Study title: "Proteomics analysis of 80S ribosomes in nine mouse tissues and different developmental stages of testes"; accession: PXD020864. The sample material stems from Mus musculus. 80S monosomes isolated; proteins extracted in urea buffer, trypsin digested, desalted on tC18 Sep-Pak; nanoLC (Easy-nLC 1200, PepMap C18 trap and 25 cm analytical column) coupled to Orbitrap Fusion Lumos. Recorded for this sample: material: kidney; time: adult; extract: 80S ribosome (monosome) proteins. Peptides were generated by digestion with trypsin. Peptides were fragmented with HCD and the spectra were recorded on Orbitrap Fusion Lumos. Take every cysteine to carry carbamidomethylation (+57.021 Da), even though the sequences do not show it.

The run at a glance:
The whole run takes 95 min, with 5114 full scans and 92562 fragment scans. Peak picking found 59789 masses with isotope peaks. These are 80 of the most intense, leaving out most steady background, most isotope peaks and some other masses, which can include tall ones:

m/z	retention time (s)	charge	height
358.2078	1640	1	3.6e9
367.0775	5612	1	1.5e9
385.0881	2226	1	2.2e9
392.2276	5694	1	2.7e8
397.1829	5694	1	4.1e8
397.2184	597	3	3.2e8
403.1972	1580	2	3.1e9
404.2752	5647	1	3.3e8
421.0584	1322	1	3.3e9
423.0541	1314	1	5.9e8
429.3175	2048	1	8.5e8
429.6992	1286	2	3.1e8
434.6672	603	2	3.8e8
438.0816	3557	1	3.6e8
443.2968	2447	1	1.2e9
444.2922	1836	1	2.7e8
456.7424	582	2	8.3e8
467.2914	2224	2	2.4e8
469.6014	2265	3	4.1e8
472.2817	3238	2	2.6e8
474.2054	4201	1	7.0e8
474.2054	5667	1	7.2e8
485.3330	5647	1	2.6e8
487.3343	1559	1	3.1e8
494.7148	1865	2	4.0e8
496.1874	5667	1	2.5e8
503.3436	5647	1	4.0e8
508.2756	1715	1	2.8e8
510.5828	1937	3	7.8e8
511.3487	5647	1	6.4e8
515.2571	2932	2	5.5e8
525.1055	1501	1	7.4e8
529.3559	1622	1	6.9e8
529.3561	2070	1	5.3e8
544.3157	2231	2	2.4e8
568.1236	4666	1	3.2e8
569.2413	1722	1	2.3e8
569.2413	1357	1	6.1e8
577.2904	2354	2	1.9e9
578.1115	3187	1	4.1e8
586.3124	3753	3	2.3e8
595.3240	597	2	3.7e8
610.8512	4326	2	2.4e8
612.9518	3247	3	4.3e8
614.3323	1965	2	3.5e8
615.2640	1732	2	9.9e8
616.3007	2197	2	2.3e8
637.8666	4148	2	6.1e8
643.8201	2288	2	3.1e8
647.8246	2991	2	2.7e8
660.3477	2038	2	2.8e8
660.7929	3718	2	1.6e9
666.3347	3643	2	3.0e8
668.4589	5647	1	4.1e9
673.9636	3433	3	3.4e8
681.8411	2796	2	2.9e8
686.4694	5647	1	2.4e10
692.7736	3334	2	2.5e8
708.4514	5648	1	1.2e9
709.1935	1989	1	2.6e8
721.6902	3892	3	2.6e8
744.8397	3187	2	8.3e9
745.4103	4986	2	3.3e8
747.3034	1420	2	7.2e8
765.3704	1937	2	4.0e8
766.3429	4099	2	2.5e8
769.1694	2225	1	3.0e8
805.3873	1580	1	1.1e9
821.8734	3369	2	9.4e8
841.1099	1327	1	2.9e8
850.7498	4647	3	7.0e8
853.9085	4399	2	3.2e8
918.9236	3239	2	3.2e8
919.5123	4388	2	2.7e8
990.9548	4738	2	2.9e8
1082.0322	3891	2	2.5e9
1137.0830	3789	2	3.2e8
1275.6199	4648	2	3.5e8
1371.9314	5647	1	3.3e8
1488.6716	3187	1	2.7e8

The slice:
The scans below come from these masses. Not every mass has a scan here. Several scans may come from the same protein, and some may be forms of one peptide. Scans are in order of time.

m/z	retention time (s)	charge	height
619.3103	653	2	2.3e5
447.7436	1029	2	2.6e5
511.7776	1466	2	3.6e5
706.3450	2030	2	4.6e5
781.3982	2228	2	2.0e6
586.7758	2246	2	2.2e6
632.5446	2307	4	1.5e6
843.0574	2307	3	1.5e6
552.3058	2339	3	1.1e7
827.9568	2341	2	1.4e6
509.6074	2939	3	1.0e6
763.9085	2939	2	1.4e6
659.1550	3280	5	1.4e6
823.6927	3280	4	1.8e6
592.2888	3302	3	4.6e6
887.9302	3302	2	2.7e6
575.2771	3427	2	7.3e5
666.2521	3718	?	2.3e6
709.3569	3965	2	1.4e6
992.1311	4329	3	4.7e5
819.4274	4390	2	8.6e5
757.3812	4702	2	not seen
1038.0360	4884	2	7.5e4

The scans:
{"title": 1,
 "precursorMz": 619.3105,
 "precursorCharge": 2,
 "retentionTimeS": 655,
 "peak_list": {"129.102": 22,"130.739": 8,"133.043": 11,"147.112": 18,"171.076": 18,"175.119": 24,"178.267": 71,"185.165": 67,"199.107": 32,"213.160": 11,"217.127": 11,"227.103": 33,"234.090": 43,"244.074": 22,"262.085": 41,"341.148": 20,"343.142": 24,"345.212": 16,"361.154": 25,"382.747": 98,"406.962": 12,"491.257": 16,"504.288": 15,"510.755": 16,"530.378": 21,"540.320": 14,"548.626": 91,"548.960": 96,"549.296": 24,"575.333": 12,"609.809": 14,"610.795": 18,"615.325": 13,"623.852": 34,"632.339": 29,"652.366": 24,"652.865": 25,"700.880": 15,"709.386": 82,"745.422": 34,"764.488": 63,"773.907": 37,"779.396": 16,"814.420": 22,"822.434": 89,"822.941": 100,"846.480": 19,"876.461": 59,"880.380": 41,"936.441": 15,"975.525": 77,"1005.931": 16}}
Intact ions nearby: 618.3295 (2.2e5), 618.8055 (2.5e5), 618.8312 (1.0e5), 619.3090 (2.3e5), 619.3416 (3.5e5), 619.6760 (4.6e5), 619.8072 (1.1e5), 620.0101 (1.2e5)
Candidate: CTVMLNNKEK with an M+1 precursor, near certain
Peak identities:
y_1 +K	147.11
y_5	632.34
y_6 +L	745.42
y_7 +M	876.46
y_8 +V	975.53
b_2 +CT	262.09
b_3 +V	361.15
y_1-H2O	129.10
b_2-H2O	244.07
b_3-H2O	343.14
a_1	133.04
a_2	234.09
p-H2O^2+	609.81

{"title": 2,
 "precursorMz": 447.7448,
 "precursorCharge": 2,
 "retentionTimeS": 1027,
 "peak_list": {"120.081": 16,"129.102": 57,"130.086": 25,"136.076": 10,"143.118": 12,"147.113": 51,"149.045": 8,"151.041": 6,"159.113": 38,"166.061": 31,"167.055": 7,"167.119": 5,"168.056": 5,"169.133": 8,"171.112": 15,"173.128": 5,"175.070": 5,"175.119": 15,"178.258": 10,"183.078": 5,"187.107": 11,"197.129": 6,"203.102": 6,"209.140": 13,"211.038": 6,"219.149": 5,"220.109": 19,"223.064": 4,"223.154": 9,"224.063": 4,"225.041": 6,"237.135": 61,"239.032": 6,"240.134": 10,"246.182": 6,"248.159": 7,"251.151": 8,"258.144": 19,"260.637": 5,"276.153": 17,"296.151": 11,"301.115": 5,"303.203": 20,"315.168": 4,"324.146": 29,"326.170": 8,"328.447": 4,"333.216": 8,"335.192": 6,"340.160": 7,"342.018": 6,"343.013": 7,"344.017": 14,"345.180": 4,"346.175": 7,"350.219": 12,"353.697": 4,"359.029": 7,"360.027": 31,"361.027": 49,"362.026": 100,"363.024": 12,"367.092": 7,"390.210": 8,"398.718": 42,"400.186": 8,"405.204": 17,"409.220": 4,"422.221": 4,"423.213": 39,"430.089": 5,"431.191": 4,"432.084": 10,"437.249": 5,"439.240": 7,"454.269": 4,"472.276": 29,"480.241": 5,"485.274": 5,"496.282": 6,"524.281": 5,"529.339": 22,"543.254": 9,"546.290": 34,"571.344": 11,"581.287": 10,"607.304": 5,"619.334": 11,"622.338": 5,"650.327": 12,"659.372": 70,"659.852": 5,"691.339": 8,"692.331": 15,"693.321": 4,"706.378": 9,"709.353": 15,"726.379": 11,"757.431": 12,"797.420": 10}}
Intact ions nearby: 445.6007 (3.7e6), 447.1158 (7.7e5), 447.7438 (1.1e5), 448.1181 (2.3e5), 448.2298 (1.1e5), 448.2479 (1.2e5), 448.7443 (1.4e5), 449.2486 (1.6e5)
Candidate: HWVPVEK, near certain
Peak identities:
y_1 +K	147.11
y_2 +E	276.15
y_4 +PV	472.28
y_5 +V	571.34
b_2 +HW	324.15
b_3 +V	423.21
b_4^2+ +P	260.64
b_5 +V	619.33
y_1-H2O	129.10
y_1-NH3	130.09
y_2-H2O	258.14
y_4-H2O	454.27
b_3-H2O	405.20
a_2	296.15
int PVE	326.17

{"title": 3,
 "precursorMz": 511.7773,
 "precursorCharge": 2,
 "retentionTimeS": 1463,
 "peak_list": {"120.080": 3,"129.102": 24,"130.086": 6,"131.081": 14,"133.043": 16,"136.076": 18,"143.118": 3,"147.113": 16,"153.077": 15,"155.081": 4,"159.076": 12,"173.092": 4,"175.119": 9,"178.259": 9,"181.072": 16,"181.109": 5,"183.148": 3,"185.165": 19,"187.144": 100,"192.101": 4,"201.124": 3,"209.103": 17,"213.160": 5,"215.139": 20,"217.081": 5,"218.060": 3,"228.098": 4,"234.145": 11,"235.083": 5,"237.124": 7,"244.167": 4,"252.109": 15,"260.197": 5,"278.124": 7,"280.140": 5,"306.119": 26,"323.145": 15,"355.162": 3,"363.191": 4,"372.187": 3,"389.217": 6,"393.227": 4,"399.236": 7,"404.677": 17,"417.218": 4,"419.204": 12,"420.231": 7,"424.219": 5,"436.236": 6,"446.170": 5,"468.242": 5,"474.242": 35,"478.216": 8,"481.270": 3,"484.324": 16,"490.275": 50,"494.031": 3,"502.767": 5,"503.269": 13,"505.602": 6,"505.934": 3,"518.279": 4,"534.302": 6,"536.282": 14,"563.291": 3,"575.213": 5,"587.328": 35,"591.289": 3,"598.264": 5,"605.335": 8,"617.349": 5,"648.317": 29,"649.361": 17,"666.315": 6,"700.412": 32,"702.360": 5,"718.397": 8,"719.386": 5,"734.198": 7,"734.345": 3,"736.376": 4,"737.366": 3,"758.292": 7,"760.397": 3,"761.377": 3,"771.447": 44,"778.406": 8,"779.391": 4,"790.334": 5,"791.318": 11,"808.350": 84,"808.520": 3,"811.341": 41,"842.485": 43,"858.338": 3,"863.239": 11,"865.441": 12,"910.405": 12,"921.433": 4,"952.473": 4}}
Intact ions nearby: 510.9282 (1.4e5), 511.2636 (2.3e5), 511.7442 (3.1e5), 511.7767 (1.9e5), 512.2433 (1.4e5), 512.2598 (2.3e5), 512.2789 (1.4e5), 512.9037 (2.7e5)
Candidate: [+43.0058]-HAALLGGGQR, very likely
Peak identities:
y_1 +R	175.12
y_4 +GGQ	417.22
y_5 +G	474.24
y_6 +L	587.33
y_7 +L	700.41
y_8 +A	771.45
y_9 +A	842.49
b_1 +[+43.0058]-H	181.07
b_2 +A	252.11
b_3 +A	323.15
a_1	153.08
p-NH3^2+	503.27

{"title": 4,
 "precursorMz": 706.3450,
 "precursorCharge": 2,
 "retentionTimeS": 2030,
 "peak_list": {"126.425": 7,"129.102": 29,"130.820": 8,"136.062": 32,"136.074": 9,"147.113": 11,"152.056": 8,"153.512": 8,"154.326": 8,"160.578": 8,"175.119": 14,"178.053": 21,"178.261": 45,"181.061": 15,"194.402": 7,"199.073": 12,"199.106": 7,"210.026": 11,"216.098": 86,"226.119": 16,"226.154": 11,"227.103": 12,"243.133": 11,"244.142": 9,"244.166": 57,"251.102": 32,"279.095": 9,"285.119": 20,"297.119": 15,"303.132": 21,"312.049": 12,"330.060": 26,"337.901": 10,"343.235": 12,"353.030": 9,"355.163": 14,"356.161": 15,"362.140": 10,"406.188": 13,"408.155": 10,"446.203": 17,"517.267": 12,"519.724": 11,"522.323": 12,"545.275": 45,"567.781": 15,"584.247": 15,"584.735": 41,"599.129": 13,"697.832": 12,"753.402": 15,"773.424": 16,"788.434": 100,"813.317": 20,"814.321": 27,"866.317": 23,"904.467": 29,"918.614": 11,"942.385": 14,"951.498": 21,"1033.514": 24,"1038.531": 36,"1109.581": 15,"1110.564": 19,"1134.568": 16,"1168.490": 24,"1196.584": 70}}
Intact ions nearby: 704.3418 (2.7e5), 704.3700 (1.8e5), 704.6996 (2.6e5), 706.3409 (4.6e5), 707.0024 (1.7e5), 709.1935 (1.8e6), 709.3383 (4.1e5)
Candidate: SQSASYPQGYVPK, near certain
Peak identities:
y_1 +K	147.11
y_2 +P	244.17
y_3 +V	343.24
y_7	788.43
y_8 +Y	951.50
y_9 +S	1038.53
y_10 +A	1109.58
y_11 +S	1196.58
b_2 +SQ	216.10
b_3 +S	303.13
y_1-H2O	129.10
y_2-H2O	226.15
b_2-NH3	199.07
b_3-H2O	285.12
b_4-H2O	356.16
p-NH3^2+	697.83
int YPQG	446.20
int PQGYV	545.28
immonium Y	136.07

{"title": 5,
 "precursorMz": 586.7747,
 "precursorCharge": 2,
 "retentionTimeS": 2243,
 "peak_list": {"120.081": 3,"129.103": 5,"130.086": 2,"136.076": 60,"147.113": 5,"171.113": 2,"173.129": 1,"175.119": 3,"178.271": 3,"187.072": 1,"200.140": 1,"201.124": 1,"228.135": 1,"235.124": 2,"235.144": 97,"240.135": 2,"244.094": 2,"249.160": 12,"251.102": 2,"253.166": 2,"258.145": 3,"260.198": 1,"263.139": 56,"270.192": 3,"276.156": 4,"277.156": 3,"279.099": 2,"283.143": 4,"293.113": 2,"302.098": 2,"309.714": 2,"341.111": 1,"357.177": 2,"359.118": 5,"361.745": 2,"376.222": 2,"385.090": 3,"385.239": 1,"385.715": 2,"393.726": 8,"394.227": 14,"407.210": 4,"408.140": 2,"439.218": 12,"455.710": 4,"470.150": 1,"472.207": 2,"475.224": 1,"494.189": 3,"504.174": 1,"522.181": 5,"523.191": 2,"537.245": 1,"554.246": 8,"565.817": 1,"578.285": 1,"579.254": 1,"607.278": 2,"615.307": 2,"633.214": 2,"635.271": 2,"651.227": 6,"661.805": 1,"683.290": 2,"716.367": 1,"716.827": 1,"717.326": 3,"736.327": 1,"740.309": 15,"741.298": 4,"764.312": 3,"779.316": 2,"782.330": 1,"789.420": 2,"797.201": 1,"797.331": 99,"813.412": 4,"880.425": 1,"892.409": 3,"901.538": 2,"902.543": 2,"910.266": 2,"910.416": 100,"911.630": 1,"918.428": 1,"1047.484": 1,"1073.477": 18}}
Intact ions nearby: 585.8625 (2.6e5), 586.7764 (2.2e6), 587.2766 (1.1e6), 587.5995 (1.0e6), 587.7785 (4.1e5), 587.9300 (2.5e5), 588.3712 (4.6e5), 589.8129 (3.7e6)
Candidate: VYIGGEDYEK, near certain
Peak identities:
y_1 +K	147.11
y_2 +E	276.16
y_3 +Y	439.22
y_4 +D	554.25
y_5 +E	683.29
y_6 +G	740.31
y_7 +G	797.33
y_8 +I	910.42
y_8^2+	455.71
y_9 +Y	1073.48
y_9^2+	537.25
b_2 +VY	263.14
b_3 +I	376.22
y_1-H2O	129.10
y_1-NH3	130.09
y_2-H2O	258.15
y_7-H2O	779.32
y_8-H2O	892.41
a_2	235.14
int IG	171.11
int GE	187.07
int IGG	228.14
int GGE	244.09
int YI-CO	249.16
int DY-CO	251.10
int YI	277.16
int DY	279.10
int YE	293.11
int GED	302.10
int IGGE	357.18
int GGED	359.12
int EDY	408.14
immonium Y	136.08

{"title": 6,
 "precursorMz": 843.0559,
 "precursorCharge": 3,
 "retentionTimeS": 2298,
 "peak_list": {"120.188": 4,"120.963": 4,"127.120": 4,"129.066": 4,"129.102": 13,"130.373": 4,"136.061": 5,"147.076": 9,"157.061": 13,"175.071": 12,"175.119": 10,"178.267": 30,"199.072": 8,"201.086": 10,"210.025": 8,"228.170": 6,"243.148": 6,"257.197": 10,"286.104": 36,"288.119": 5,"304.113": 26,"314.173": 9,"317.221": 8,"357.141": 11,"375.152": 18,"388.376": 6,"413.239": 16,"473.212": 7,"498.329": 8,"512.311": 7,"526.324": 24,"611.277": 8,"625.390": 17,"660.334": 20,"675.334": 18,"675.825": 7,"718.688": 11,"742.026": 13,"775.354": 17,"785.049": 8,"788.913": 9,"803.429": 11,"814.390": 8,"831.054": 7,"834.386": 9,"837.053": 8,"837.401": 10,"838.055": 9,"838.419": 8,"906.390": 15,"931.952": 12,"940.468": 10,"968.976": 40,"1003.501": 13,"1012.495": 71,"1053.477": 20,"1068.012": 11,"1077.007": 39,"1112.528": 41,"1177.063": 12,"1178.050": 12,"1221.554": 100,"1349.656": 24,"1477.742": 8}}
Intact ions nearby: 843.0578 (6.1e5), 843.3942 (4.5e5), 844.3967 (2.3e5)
Candidate: SSEAESGSSEVKKPAFMDEEVQR, near certain
Peak identities:
y_1 +R	175.12
y_5	660.33
y_6 +D	775.35
y_7 +M	906.39
y_8 +F	1053.48
y_10 +PA	1221.55
y_10^2+	611.28
y_11 +K	1349.66
y_11^2+	675.33
y_12 +K	1477.74
y_13^2+ +V	788.91
y_16^2+ +SSE	940.47
y_17^2+ +G	968.98
y_18^2+ +S	1012.50
y_19^2+ +E	1077.01
y_20^2+ +A	1112.53
y_20^3+	742.03
y_21^2+ +E	1177.06
b_2 +SS	175.07
b_3 +E	304.11
b_4 +A	375.15
y_16-NH3^2+	931.95
y_18-H2O^2+	1003.50
y_19-H2O^2+	1068.01
b_2-H2O	157.06
b_3-H2O	286.10
b_4-H2O	357.14
a_2	147.08
p-H2O^3+	837.05
int EA	201.09
int VK	228.17
int KK	257.20
int SEA	288.12

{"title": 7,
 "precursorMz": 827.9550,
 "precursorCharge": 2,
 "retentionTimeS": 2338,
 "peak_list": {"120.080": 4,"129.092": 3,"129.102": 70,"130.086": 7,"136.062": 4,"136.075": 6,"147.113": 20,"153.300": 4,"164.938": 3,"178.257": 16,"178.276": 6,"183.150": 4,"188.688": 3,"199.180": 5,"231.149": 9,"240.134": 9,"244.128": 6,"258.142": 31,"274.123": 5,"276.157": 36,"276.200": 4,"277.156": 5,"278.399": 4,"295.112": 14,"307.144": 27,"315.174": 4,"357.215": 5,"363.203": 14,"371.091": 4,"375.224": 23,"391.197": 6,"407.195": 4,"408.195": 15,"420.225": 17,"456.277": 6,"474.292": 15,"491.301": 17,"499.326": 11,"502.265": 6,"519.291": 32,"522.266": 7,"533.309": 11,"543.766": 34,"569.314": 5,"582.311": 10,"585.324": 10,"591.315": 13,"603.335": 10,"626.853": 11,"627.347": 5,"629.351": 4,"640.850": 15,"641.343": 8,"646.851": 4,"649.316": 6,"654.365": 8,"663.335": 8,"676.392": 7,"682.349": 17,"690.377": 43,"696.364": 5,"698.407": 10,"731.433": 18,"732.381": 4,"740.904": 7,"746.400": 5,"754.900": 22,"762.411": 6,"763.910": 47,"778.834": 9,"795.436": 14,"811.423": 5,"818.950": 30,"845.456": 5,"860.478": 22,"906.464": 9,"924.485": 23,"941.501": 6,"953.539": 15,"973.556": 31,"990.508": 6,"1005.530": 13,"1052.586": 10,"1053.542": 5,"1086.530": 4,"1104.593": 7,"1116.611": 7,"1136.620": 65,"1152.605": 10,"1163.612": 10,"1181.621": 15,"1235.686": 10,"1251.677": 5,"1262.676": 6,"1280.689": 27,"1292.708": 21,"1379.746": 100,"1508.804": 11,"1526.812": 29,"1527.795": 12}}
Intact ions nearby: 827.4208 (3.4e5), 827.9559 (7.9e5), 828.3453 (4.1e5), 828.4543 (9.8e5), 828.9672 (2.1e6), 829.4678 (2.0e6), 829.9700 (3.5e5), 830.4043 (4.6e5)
Candidate: KFSGVYLEKEVVEK, near certain
Peak identities:
y_1 +K	147.11
y_2 +E	276.16
y_3 +V	375.22
y_4 +V	474.29
y_5 +E	603.34
y_6 +K	731.43
y_7 +E	860.48
y_8 +L	973.56
y_9 +Y	1136.62
y_10 +V	1235.69
y_11 +G	1292.71
y_11^2+	646.85
y_13 +FS	1526.81
y_13^2+	763.91
b_3 +KFS	363.20
b_4 +G	420.23
b_5 +V	519.29
b_6 +Y	682.35
b_7 +L	795.44
b_8 +E	924.49
b_9 +K	1052.59
b_10 +E	1181.62
b_10^2+	591.32
b_11 +V	1280.69
b_11^2+	640.85
b_12 +V	1379.75
b_12^2+	690.38
b_13 +E	1508.80
b_13^2+	754.90
y_1-H2O	129.10
y_1-NH3	130.09
y_2-H2O	258.14
y_3-H2O	357.22
y_4-H2O	456.28
y_5-H2O	585.32
b_5-NH3	502.27
b_8-H2O	906.46
b_10-H2O	1163.61
b_10-H2O^2+	582.31
b_11-H2O	1262.68
b_13-NH3^2+	746.40
a_5	491.30
a_6	654.37
p-H2O^2+	818.95
int SGV	244.13
int YL	277.16
int FSGV	391.20
int SGVY	407.20
immonium F	120.08
immonium Y	136.08

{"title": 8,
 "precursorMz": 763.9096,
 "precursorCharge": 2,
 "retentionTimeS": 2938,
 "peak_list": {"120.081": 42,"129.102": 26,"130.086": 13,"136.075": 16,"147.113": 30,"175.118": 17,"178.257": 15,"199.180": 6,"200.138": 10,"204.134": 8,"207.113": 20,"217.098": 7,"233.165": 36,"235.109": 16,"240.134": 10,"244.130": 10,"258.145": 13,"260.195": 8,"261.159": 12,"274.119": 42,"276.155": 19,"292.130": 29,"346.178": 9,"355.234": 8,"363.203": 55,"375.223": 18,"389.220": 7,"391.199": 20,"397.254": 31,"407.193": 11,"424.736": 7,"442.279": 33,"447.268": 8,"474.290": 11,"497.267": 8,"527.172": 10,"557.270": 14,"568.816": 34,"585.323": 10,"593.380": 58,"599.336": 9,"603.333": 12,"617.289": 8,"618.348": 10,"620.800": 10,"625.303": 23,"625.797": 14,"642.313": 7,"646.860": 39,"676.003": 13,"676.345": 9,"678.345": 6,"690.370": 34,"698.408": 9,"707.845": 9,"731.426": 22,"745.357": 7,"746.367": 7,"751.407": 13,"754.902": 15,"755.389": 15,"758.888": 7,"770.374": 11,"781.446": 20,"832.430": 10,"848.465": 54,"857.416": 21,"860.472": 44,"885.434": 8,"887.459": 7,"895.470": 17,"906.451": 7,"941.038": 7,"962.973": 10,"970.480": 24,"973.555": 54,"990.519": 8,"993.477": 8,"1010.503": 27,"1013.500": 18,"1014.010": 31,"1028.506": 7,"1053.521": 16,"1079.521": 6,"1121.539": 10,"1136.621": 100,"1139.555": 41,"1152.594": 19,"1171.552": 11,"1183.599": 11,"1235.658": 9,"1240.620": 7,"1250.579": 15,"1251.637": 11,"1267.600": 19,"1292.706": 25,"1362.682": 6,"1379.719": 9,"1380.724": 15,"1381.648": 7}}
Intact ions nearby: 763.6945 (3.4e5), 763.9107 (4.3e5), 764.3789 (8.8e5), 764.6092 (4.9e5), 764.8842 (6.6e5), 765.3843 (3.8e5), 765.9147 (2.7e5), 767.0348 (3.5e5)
Compared with scan 7, the neutral mass is about 128.09 Da lighter. The peaks in common include scan 7's y_4, y_5, y_6, y_7, y_8, y_9, y_11 and y_11^2+. Shifted by that mass: that scan's b_3 to 235.11 (b_2 here), b_4 to 292.13 (b_3 here), b_5 to 391.20 (b_4 here), b_10 to 1053.52 (b_9 here), b_11 to 1152.59 (b_10 here).
Candidate: FSGVYLEKEVVEK, near certain
Peak identities:
y_1 +K	147.11
y_2 +E	276.16
y_3 +V	375.22
y_4 +V	474.29
y_5 +E	603.33
y_6 +K	731.43
y_7 +E	860.47
y_8 +L	973.56
y_9 +Y	1136.62
y_9^2+	568.82
y_10^2+ +V	618.35
y_11 +G	1292.71
y_11^2+	646.86
y_12 +S	1379.72
y_12^2+	690.37
b_2 +FS	235.11
b_3 +G	292.13
b_4 +V	391.20
b_9	1053.52
b_10 +V	1152.59
b_11 +V	1251.64
b_12 +E	1380.72
y_1-H2O	129.10
y_1-NH3	130.09
y_2-H2O	258.15
y_5-H2O	585.32
b_2-H2O	217.10
b_3-H2O	274.12
b_12-H2O	1362.68
a_2	207.11
a_4	363.20
p-H2O^2+	754.90
p-NH3^2+	755.39
int SGV	244.13
int SGVY	407.19
immonium F	120.08
immonium Y	136.08
Further peaks fit a co-eluting peptide: LFQEDNGMPVHLK (2+), giving y_2 260.20, b_2 261.16, b_3 389.22, y_3 397.25, y_5 593.38, y_9 1010.50, y_10 1139.56, b_12 1381.65

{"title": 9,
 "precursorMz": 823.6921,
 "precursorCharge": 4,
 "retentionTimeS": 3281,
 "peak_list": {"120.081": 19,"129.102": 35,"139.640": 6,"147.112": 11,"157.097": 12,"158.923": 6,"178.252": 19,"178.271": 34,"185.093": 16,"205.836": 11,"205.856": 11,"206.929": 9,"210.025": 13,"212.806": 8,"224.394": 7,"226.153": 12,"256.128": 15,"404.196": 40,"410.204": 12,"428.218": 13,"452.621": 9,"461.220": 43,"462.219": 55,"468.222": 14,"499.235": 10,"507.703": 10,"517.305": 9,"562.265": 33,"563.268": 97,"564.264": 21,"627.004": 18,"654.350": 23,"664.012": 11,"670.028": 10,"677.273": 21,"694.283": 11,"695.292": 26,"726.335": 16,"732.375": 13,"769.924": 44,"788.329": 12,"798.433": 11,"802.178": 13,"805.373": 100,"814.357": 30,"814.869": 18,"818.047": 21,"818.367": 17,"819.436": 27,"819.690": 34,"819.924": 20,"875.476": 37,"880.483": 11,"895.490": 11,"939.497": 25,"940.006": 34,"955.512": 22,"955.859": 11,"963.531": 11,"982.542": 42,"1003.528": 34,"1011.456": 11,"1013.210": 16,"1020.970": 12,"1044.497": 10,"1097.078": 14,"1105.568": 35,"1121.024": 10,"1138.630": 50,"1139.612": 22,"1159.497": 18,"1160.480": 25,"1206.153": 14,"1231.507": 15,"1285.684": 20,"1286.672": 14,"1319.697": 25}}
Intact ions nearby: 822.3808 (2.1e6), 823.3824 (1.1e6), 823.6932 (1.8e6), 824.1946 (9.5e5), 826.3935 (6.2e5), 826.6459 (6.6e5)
Candidate: SPATAPKPMPPRPPLPNQQFGVSLQHLQEK with an M+1 precursor, near certain
Peak identities:
y_1 +K	147.11
y_4 +LQE	517.31
y_5 +H	654.35
y_7 +LQ	895.49
y_8 +S	982.54
y_10 +GV	1138.63
y_11 +F	1285.68
y_23^2+	1319.70
b_2 +SP	185.09
b_3 +A	256.13
b_5 +TA	428.22
b_15^2+	769.92
b_17^2+ +PN	875.48
b_18^2+ +Q	939.50
b_19^2+ +Q	1003.53
b_21^2+ +FG	1105.57
y_1-H2O	129.10
y_14-H2O^2+	819.44
y_14-NH3^2+	819.92
b_5-H2O	410.20
b_21-NH3^2+	1097.08
a_2	157.10
int PNQQ	468.22
immonium F	120.08
b_18^2+ isotope	940.01

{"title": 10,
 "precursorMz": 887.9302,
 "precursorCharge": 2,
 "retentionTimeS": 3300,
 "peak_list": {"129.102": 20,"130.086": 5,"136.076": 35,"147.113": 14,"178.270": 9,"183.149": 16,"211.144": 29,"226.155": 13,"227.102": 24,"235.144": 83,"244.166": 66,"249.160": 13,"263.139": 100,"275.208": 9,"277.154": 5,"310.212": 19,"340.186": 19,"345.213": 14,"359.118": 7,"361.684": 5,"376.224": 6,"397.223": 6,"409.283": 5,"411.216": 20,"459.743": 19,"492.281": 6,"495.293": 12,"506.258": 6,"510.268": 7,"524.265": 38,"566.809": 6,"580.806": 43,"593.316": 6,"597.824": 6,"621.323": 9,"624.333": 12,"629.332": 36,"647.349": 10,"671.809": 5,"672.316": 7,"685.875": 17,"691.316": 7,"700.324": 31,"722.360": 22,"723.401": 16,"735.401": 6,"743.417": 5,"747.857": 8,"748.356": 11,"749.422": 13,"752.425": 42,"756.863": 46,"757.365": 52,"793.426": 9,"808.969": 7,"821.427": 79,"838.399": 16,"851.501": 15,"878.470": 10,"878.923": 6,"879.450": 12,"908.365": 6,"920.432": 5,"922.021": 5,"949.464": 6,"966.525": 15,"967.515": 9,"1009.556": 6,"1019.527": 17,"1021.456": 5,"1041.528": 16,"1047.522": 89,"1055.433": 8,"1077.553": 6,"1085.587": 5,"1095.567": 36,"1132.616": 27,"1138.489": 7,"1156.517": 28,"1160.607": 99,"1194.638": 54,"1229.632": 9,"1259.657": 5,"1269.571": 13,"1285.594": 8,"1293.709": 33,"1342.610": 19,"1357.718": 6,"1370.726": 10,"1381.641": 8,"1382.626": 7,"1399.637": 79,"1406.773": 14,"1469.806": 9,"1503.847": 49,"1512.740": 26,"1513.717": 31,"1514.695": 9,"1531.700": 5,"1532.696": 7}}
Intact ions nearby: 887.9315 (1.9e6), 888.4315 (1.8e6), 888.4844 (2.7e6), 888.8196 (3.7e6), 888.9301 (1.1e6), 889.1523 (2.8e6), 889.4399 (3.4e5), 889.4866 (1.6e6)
Compared with scan 5, the neutral mass is about 602.31 Da heavier. Shared peaks include that scan's b_2, b_3 and y_1. Moved by the same mass: scan 5's y_2 to 878.47 (y_7 here), y_3 to 1041.53 (y_8 here), y_5 to 1285.59 (y_10 here), y_6 to 1342.61 (y_11 here), y_7 to 1399.64 (y_12 here).
Candidate: VYIGGEDYEKEFTPK, near certain
Peak identities:
y_1 +K	147.11
y_2 +P	244.17
y_3 +T	345.21
y_4 +F	492.28
y_5 +E	621.32
y_6 +K	749.42
y_7 +E	878.47
y_8 +Y	1041.53
y_10 +ED	1285.59
y_11 +G	1342.61
y_11^2+	671.81
y_12 +G	1399.64
y_12^2+	700.32
y_13 +I	1512.74
y_13^2+	756.86
y_14^2+ +Y	838.40
b_2 +VY	263.14
b_3 +I	376.22
b_13	1531.70
y_1-H2O	129.10
y_1-NH3	130.09
y_2-H2O	226.16
y_12-H2O	1381.64
y_12-NH3	1382.63
y_12-H2O^2+	691.32
y_13-H2O^2+	747.86
y_13-NH3^2+	748.36
a_2	235.14
p-H2O^2+	878.92
int GGED	359.12
int KEFT	506.26
immonium Y	136.08
y_11^2+ isotope	672.32
y_13^2+ isotope	757.37
b_13 isotope	1532.70

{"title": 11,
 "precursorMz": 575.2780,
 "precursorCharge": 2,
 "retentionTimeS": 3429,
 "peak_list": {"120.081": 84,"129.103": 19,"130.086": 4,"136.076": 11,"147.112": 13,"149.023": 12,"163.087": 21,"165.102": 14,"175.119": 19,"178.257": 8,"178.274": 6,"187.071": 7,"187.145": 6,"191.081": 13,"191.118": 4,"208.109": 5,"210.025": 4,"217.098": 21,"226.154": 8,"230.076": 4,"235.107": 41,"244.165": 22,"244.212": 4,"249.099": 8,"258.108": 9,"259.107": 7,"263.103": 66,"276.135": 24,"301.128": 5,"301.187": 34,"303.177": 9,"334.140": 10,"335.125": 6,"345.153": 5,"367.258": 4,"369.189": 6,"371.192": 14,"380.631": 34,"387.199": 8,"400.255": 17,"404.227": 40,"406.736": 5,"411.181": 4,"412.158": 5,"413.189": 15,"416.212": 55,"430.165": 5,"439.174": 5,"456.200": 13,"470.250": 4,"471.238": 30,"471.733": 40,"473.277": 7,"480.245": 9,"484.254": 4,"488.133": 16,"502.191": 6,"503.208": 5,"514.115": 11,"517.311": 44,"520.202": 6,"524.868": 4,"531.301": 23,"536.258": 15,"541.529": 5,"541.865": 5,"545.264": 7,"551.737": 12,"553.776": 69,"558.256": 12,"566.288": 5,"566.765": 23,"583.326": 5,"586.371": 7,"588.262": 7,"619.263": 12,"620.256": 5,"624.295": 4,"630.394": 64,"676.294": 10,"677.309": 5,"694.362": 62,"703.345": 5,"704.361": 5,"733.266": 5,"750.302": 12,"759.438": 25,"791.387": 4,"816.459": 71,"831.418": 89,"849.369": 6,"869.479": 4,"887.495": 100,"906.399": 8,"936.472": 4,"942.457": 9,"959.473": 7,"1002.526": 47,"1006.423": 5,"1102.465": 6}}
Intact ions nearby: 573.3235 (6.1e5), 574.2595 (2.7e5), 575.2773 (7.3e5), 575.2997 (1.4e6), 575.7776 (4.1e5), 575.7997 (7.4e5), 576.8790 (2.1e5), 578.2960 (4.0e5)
Candidate: [+43.0058]-FQHYMVGPK, likely
Peak identities:
y_1 +K	147.11
y_2 +P	244.17
y_3 +G	301.19
y_4 +V	400.26
y_5 +M	531.30
y_6 +Y	694.36
y_7 +H	831.42
y_7^2+	416.21
y_8 +Q	959.47
y_8^2+	480.25
b_1 +[+43.0058]-F	191.08
b_3 +QH	456.20
b_4 +Y	619.26
b_5 +M	750.30
b_6 +V	849.37
b_7 +G	906.40
y_1-H2O	129.10
y_1-NH3	130.09
y_2-H2O	226.15
y_8-NH3	942.46
y_8-NH3^2+	471.73
b_2-H2O	301.13
b_3-NH3	439.17
a_1	163.09
p-NH3^2+	566.77
immonium F	120.08
immonium Y	136.08

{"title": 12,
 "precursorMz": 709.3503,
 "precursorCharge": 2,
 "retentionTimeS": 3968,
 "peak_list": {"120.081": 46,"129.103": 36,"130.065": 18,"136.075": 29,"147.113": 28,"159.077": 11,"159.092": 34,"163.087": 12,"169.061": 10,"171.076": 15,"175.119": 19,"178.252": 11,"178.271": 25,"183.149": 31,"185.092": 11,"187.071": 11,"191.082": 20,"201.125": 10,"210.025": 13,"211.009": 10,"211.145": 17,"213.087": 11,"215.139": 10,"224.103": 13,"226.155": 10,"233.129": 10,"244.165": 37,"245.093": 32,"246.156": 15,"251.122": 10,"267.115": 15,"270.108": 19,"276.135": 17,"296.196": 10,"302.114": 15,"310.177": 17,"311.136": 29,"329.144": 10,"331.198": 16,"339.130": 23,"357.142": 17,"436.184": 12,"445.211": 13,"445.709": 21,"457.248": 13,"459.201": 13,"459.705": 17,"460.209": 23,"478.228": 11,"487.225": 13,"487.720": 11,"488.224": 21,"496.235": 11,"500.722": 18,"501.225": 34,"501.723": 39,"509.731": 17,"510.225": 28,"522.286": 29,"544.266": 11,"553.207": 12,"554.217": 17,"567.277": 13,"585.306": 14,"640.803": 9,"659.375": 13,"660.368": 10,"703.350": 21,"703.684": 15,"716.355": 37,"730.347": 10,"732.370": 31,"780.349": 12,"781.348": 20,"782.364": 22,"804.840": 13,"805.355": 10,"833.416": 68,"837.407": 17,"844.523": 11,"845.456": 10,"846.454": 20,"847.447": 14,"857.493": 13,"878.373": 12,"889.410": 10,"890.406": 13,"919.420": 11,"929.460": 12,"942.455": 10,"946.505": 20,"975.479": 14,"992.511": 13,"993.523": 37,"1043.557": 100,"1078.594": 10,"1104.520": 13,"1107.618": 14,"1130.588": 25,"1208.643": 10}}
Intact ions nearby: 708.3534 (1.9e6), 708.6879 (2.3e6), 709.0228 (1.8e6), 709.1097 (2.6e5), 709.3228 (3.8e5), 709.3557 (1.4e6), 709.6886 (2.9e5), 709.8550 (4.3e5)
Candidate: EGTSPITFQFYK, near certain
Peak identities:
y_1 +K	147.11
y_2 +Y	310.18
y_3 +F	457.25
y_4 +Q	585.31
y_5 +F	732.37
y_7 +IT	946.51
y_8 +P	1043.56
y_8^2+	522.29
y_9 +S	1130.59
b_2 +EG	187.07
b_8	833.42
y_1-H2O	129.10
y_7-NH3	929.46
b_2-H2O	169.06
b_3-H2O	270.11
b_4-H2O	357.14
b_6-H2O	567.28
a_2	159.08
immonium F	120.08
immonium Y	136.08

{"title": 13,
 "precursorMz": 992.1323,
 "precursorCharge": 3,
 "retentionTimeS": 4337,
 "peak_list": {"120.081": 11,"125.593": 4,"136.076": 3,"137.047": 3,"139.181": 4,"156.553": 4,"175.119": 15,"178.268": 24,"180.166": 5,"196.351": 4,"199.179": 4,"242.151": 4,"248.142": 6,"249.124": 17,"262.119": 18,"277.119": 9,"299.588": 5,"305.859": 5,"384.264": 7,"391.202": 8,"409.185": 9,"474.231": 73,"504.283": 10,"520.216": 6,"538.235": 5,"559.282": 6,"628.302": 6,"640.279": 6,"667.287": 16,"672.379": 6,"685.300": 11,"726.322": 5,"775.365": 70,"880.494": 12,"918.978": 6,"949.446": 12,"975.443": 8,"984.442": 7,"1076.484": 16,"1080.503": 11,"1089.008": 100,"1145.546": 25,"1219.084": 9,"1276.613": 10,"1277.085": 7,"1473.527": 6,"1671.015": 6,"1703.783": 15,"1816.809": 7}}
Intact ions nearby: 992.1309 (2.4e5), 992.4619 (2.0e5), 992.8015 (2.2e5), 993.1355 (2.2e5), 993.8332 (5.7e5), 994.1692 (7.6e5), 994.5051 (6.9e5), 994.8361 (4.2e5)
Candidate: EFFNFLPLSSQDPAPIRECHDPSDR, very likely
Peak identities:
y_1 +R	175.12
y_4 +PSD	474.23
y_6 +HD	726.32
y_13^2+	775.37
y_19^2+	1089.01
y_20^2+ +L	1145.55
y_21^2+ +F	1219.08
b_2 +EF	277.12
b_4 +FN	538.24
b_5 +F	685.30
y_19-NH3^2+	1080.50
b_4-H2O	520.22
b_5-H2O	667.29
a_2	249.12
int FN	262.12
int FFN	409.19
immonium F	120.08

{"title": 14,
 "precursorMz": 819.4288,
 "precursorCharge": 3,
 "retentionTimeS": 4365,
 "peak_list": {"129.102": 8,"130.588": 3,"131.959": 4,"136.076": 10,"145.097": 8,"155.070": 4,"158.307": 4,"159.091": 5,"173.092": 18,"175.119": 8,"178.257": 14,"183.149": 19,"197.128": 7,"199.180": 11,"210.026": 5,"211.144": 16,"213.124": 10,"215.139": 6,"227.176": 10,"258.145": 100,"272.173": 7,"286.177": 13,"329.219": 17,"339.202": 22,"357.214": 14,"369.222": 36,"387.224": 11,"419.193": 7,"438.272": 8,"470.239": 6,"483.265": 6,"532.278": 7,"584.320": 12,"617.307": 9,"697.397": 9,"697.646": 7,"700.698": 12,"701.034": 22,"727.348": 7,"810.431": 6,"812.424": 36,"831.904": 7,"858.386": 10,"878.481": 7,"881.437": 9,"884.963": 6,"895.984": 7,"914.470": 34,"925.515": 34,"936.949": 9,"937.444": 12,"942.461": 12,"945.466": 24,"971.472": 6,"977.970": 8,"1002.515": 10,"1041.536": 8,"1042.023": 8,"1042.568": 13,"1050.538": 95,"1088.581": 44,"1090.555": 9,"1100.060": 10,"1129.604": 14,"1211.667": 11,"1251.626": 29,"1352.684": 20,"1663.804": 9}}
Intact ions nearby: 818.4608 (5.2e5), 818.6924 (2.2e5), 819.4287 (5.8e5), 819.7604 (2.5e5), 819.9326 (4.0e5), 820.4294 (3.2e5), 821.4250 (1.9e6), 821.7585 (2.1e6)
Candidate: SGLVPIQVCEMLSKPSIFHDAK, very likely
Peak identities:
y_4	470.24
y_5 +F	617.31
y_8 +PSI	914.47
y_9 +K	1042.57
y_10 +S	1129.60
y_14^2+	831.90
y_15^2+ +V	881.44
y_16^2+ +Q	945.47
y_18^2+ +PI	1050.54
y_19^2+ +V	1100.06
b_3 +SGL	258.15
b_4 +V	357.21
y_1-H2O	129.10
y_16-NH3^2+	936.95
y_18-H2O^2+	1041.54
y_18-NH3^2+	1042.02
b_4-H2O	339.20
a_4	329.22
int VPIQ	438.27
int PIQVCE	727.35
y_16-NH3^2+ isotope	937.44
Further peaks fit a co-eluting peptide: TALTYYLDITNPPR (2+), giving b_2 173.09, y_1 175.12, y_2 272.17, b_3 286.18, y_3 369.22, b_4 387.22, y_4 483.27, y_5 584.32, y_6 697.40, y_7 812.42, y_8 925.52, y_9 1088.58, y_11 1352.68

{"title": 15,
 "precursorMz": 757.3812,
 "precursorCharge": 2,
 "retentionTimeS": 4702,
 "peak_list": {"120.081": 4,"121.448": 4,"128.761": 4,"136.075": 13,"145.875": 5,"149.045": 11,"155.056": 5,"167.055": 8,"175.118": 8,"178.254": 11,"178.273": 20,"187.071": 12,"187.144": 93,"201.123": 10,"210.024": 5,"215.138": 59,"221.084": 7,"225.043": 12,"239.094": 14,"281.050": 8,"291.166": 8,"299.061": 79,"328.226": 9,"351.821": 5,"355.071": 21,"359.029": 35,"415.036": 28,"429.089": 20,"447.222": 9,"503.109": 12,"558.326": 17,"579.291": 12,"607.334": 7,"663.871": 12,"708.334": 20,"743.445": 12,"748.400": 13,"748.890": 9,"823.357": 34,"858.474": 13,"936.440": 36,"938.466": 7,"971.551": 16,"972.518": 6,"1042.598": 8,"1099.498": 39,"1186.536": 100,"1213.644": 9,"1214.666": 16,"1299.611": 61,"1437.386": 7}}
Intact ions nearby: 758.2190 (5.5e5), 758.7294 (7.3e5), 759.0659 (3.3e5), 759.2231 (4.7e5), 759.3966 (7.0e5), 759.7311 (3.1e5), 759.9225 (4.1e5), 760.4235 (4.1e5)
Candidate: TIISYIDEQFER, near certain
Peak identities:
y_1 +R	175.12
y_4 +QFE	579.29
y_5 +E	708.33
y_6 +D	823.36
y_7 +I	936.44
y_8 +Y	1099.50
y_9 +S	1186.54
y_10 +I	1299.61
b_2 +TI	215.14
b_3 +I	328.23
a_2	187.14
int IS	201.12
immonium F	120.08
immonium Y	136.08

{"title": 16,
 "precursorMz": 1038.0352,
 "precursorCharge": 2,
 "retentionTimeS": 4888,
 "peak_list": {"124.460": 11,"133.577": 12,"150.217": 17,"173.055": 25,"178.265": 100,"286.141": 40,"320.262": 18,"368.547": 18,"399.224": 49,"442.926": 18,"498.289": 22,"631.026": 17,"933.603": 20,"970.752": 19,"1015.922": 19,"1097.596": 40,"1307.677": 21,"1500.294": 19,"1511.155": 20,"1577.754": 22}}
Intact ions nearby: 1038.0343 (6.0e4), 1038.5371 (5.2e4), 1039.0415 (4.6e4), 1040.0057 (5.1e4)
Candidate: [+43.0058]-EIIVTDYTPQNLQELQK, toss-up
Peak identities:
y_9	1097.60
y_13	1577.75
b_1 +[+43.0058]-E	173.06
b_2 +I	286.14
b_3 +I	399.22
b_4 +V	498.29

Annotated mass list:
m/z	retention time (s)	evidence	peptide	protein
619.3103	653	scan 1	CTVMLNNKEK with an M+1 precursor	Pecam1
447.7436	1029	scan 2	HWVPVEK	Dysf
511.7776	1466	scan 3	[+43.0058]-HAALLGGGQR	Pccb
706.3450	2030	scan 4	SQSASYPQGYVPK	Mrpl21
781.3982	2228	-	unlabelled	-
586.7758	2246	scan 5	VYIGGEDYEK	Inmt
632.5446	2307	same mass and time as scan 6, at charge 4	SSEAESGSSEVKKPAFMDEEVQR	Mrps22
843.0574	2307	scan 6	SSEAESGSSEVKKPAFMDEEVQR	Mrps22
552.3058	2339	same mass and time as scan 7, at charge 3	KFSGVYLEKEVVEK	Inmt
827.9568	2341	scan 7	KFSGVYLEKEVVEK	Inmt
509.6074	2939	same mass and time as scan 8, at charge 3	FSGVYLEKEVVEK	Inmt
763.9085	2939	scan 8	FSGVYLEKEVVEK	Inmt
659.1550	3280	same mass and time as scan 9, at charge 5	SPATAPKPMPPRPPLPNQQFGVSLQHLQEK with an M+1 precursor	Arhgap1
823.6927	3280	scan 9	SPATAPKPMPPRPPLPNQQFGVSLQHLQEK with an M+1 precursor	Arhgap1
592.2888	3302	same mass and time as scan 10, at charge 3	VYIGGEDYEKEFTPK	Inmt
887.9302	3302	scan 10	VYIGGEDYEKEFTPK	Inmt
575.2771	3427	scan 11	[+43.0058]-FQHYMVGPK (uncertain)	Inmt, if the peptide is right
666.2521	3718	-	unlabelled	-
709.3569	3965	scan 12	EGTSPITFQFYK	Pecam1
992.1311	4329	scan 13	EFFNFLPLSSQDPAPIRECHDPSDR	Pccb
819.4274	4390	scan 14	SGLVPIQVCEMLSKPSIFHDAK	Pecam1
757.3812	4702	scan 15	TIISYIDEQFER	Septin2
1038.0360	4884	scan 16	[+43.0058]-EIIVTDYTPQNLQELQK (only a guess)	Inmt, if the peptide is right

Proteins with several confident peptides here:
- Scans 1, 12 and 14: 3 peptides of Platelet endothelial cell adhesion molecule (Pecam1, Q08481). These scans cover residues 99-108, 386-407 and 516-527 of its 727 residues.
- Scans 3 and 13: 2 peptides of Propionyl-CoA carboxylase beta chain, mitochondrial (Pccb, Q99MN9). These scans cover residues 46-55 and 275-299 of its 541 residues.
- Scans 5, 7, 8 and 10: 4 peptides of Indolethylamine N-methyltransferase (Inmt, P40936). These scans cover residues 5-19 and 211-224 of its 264 residues. Scans 11 and 16 may belong here too.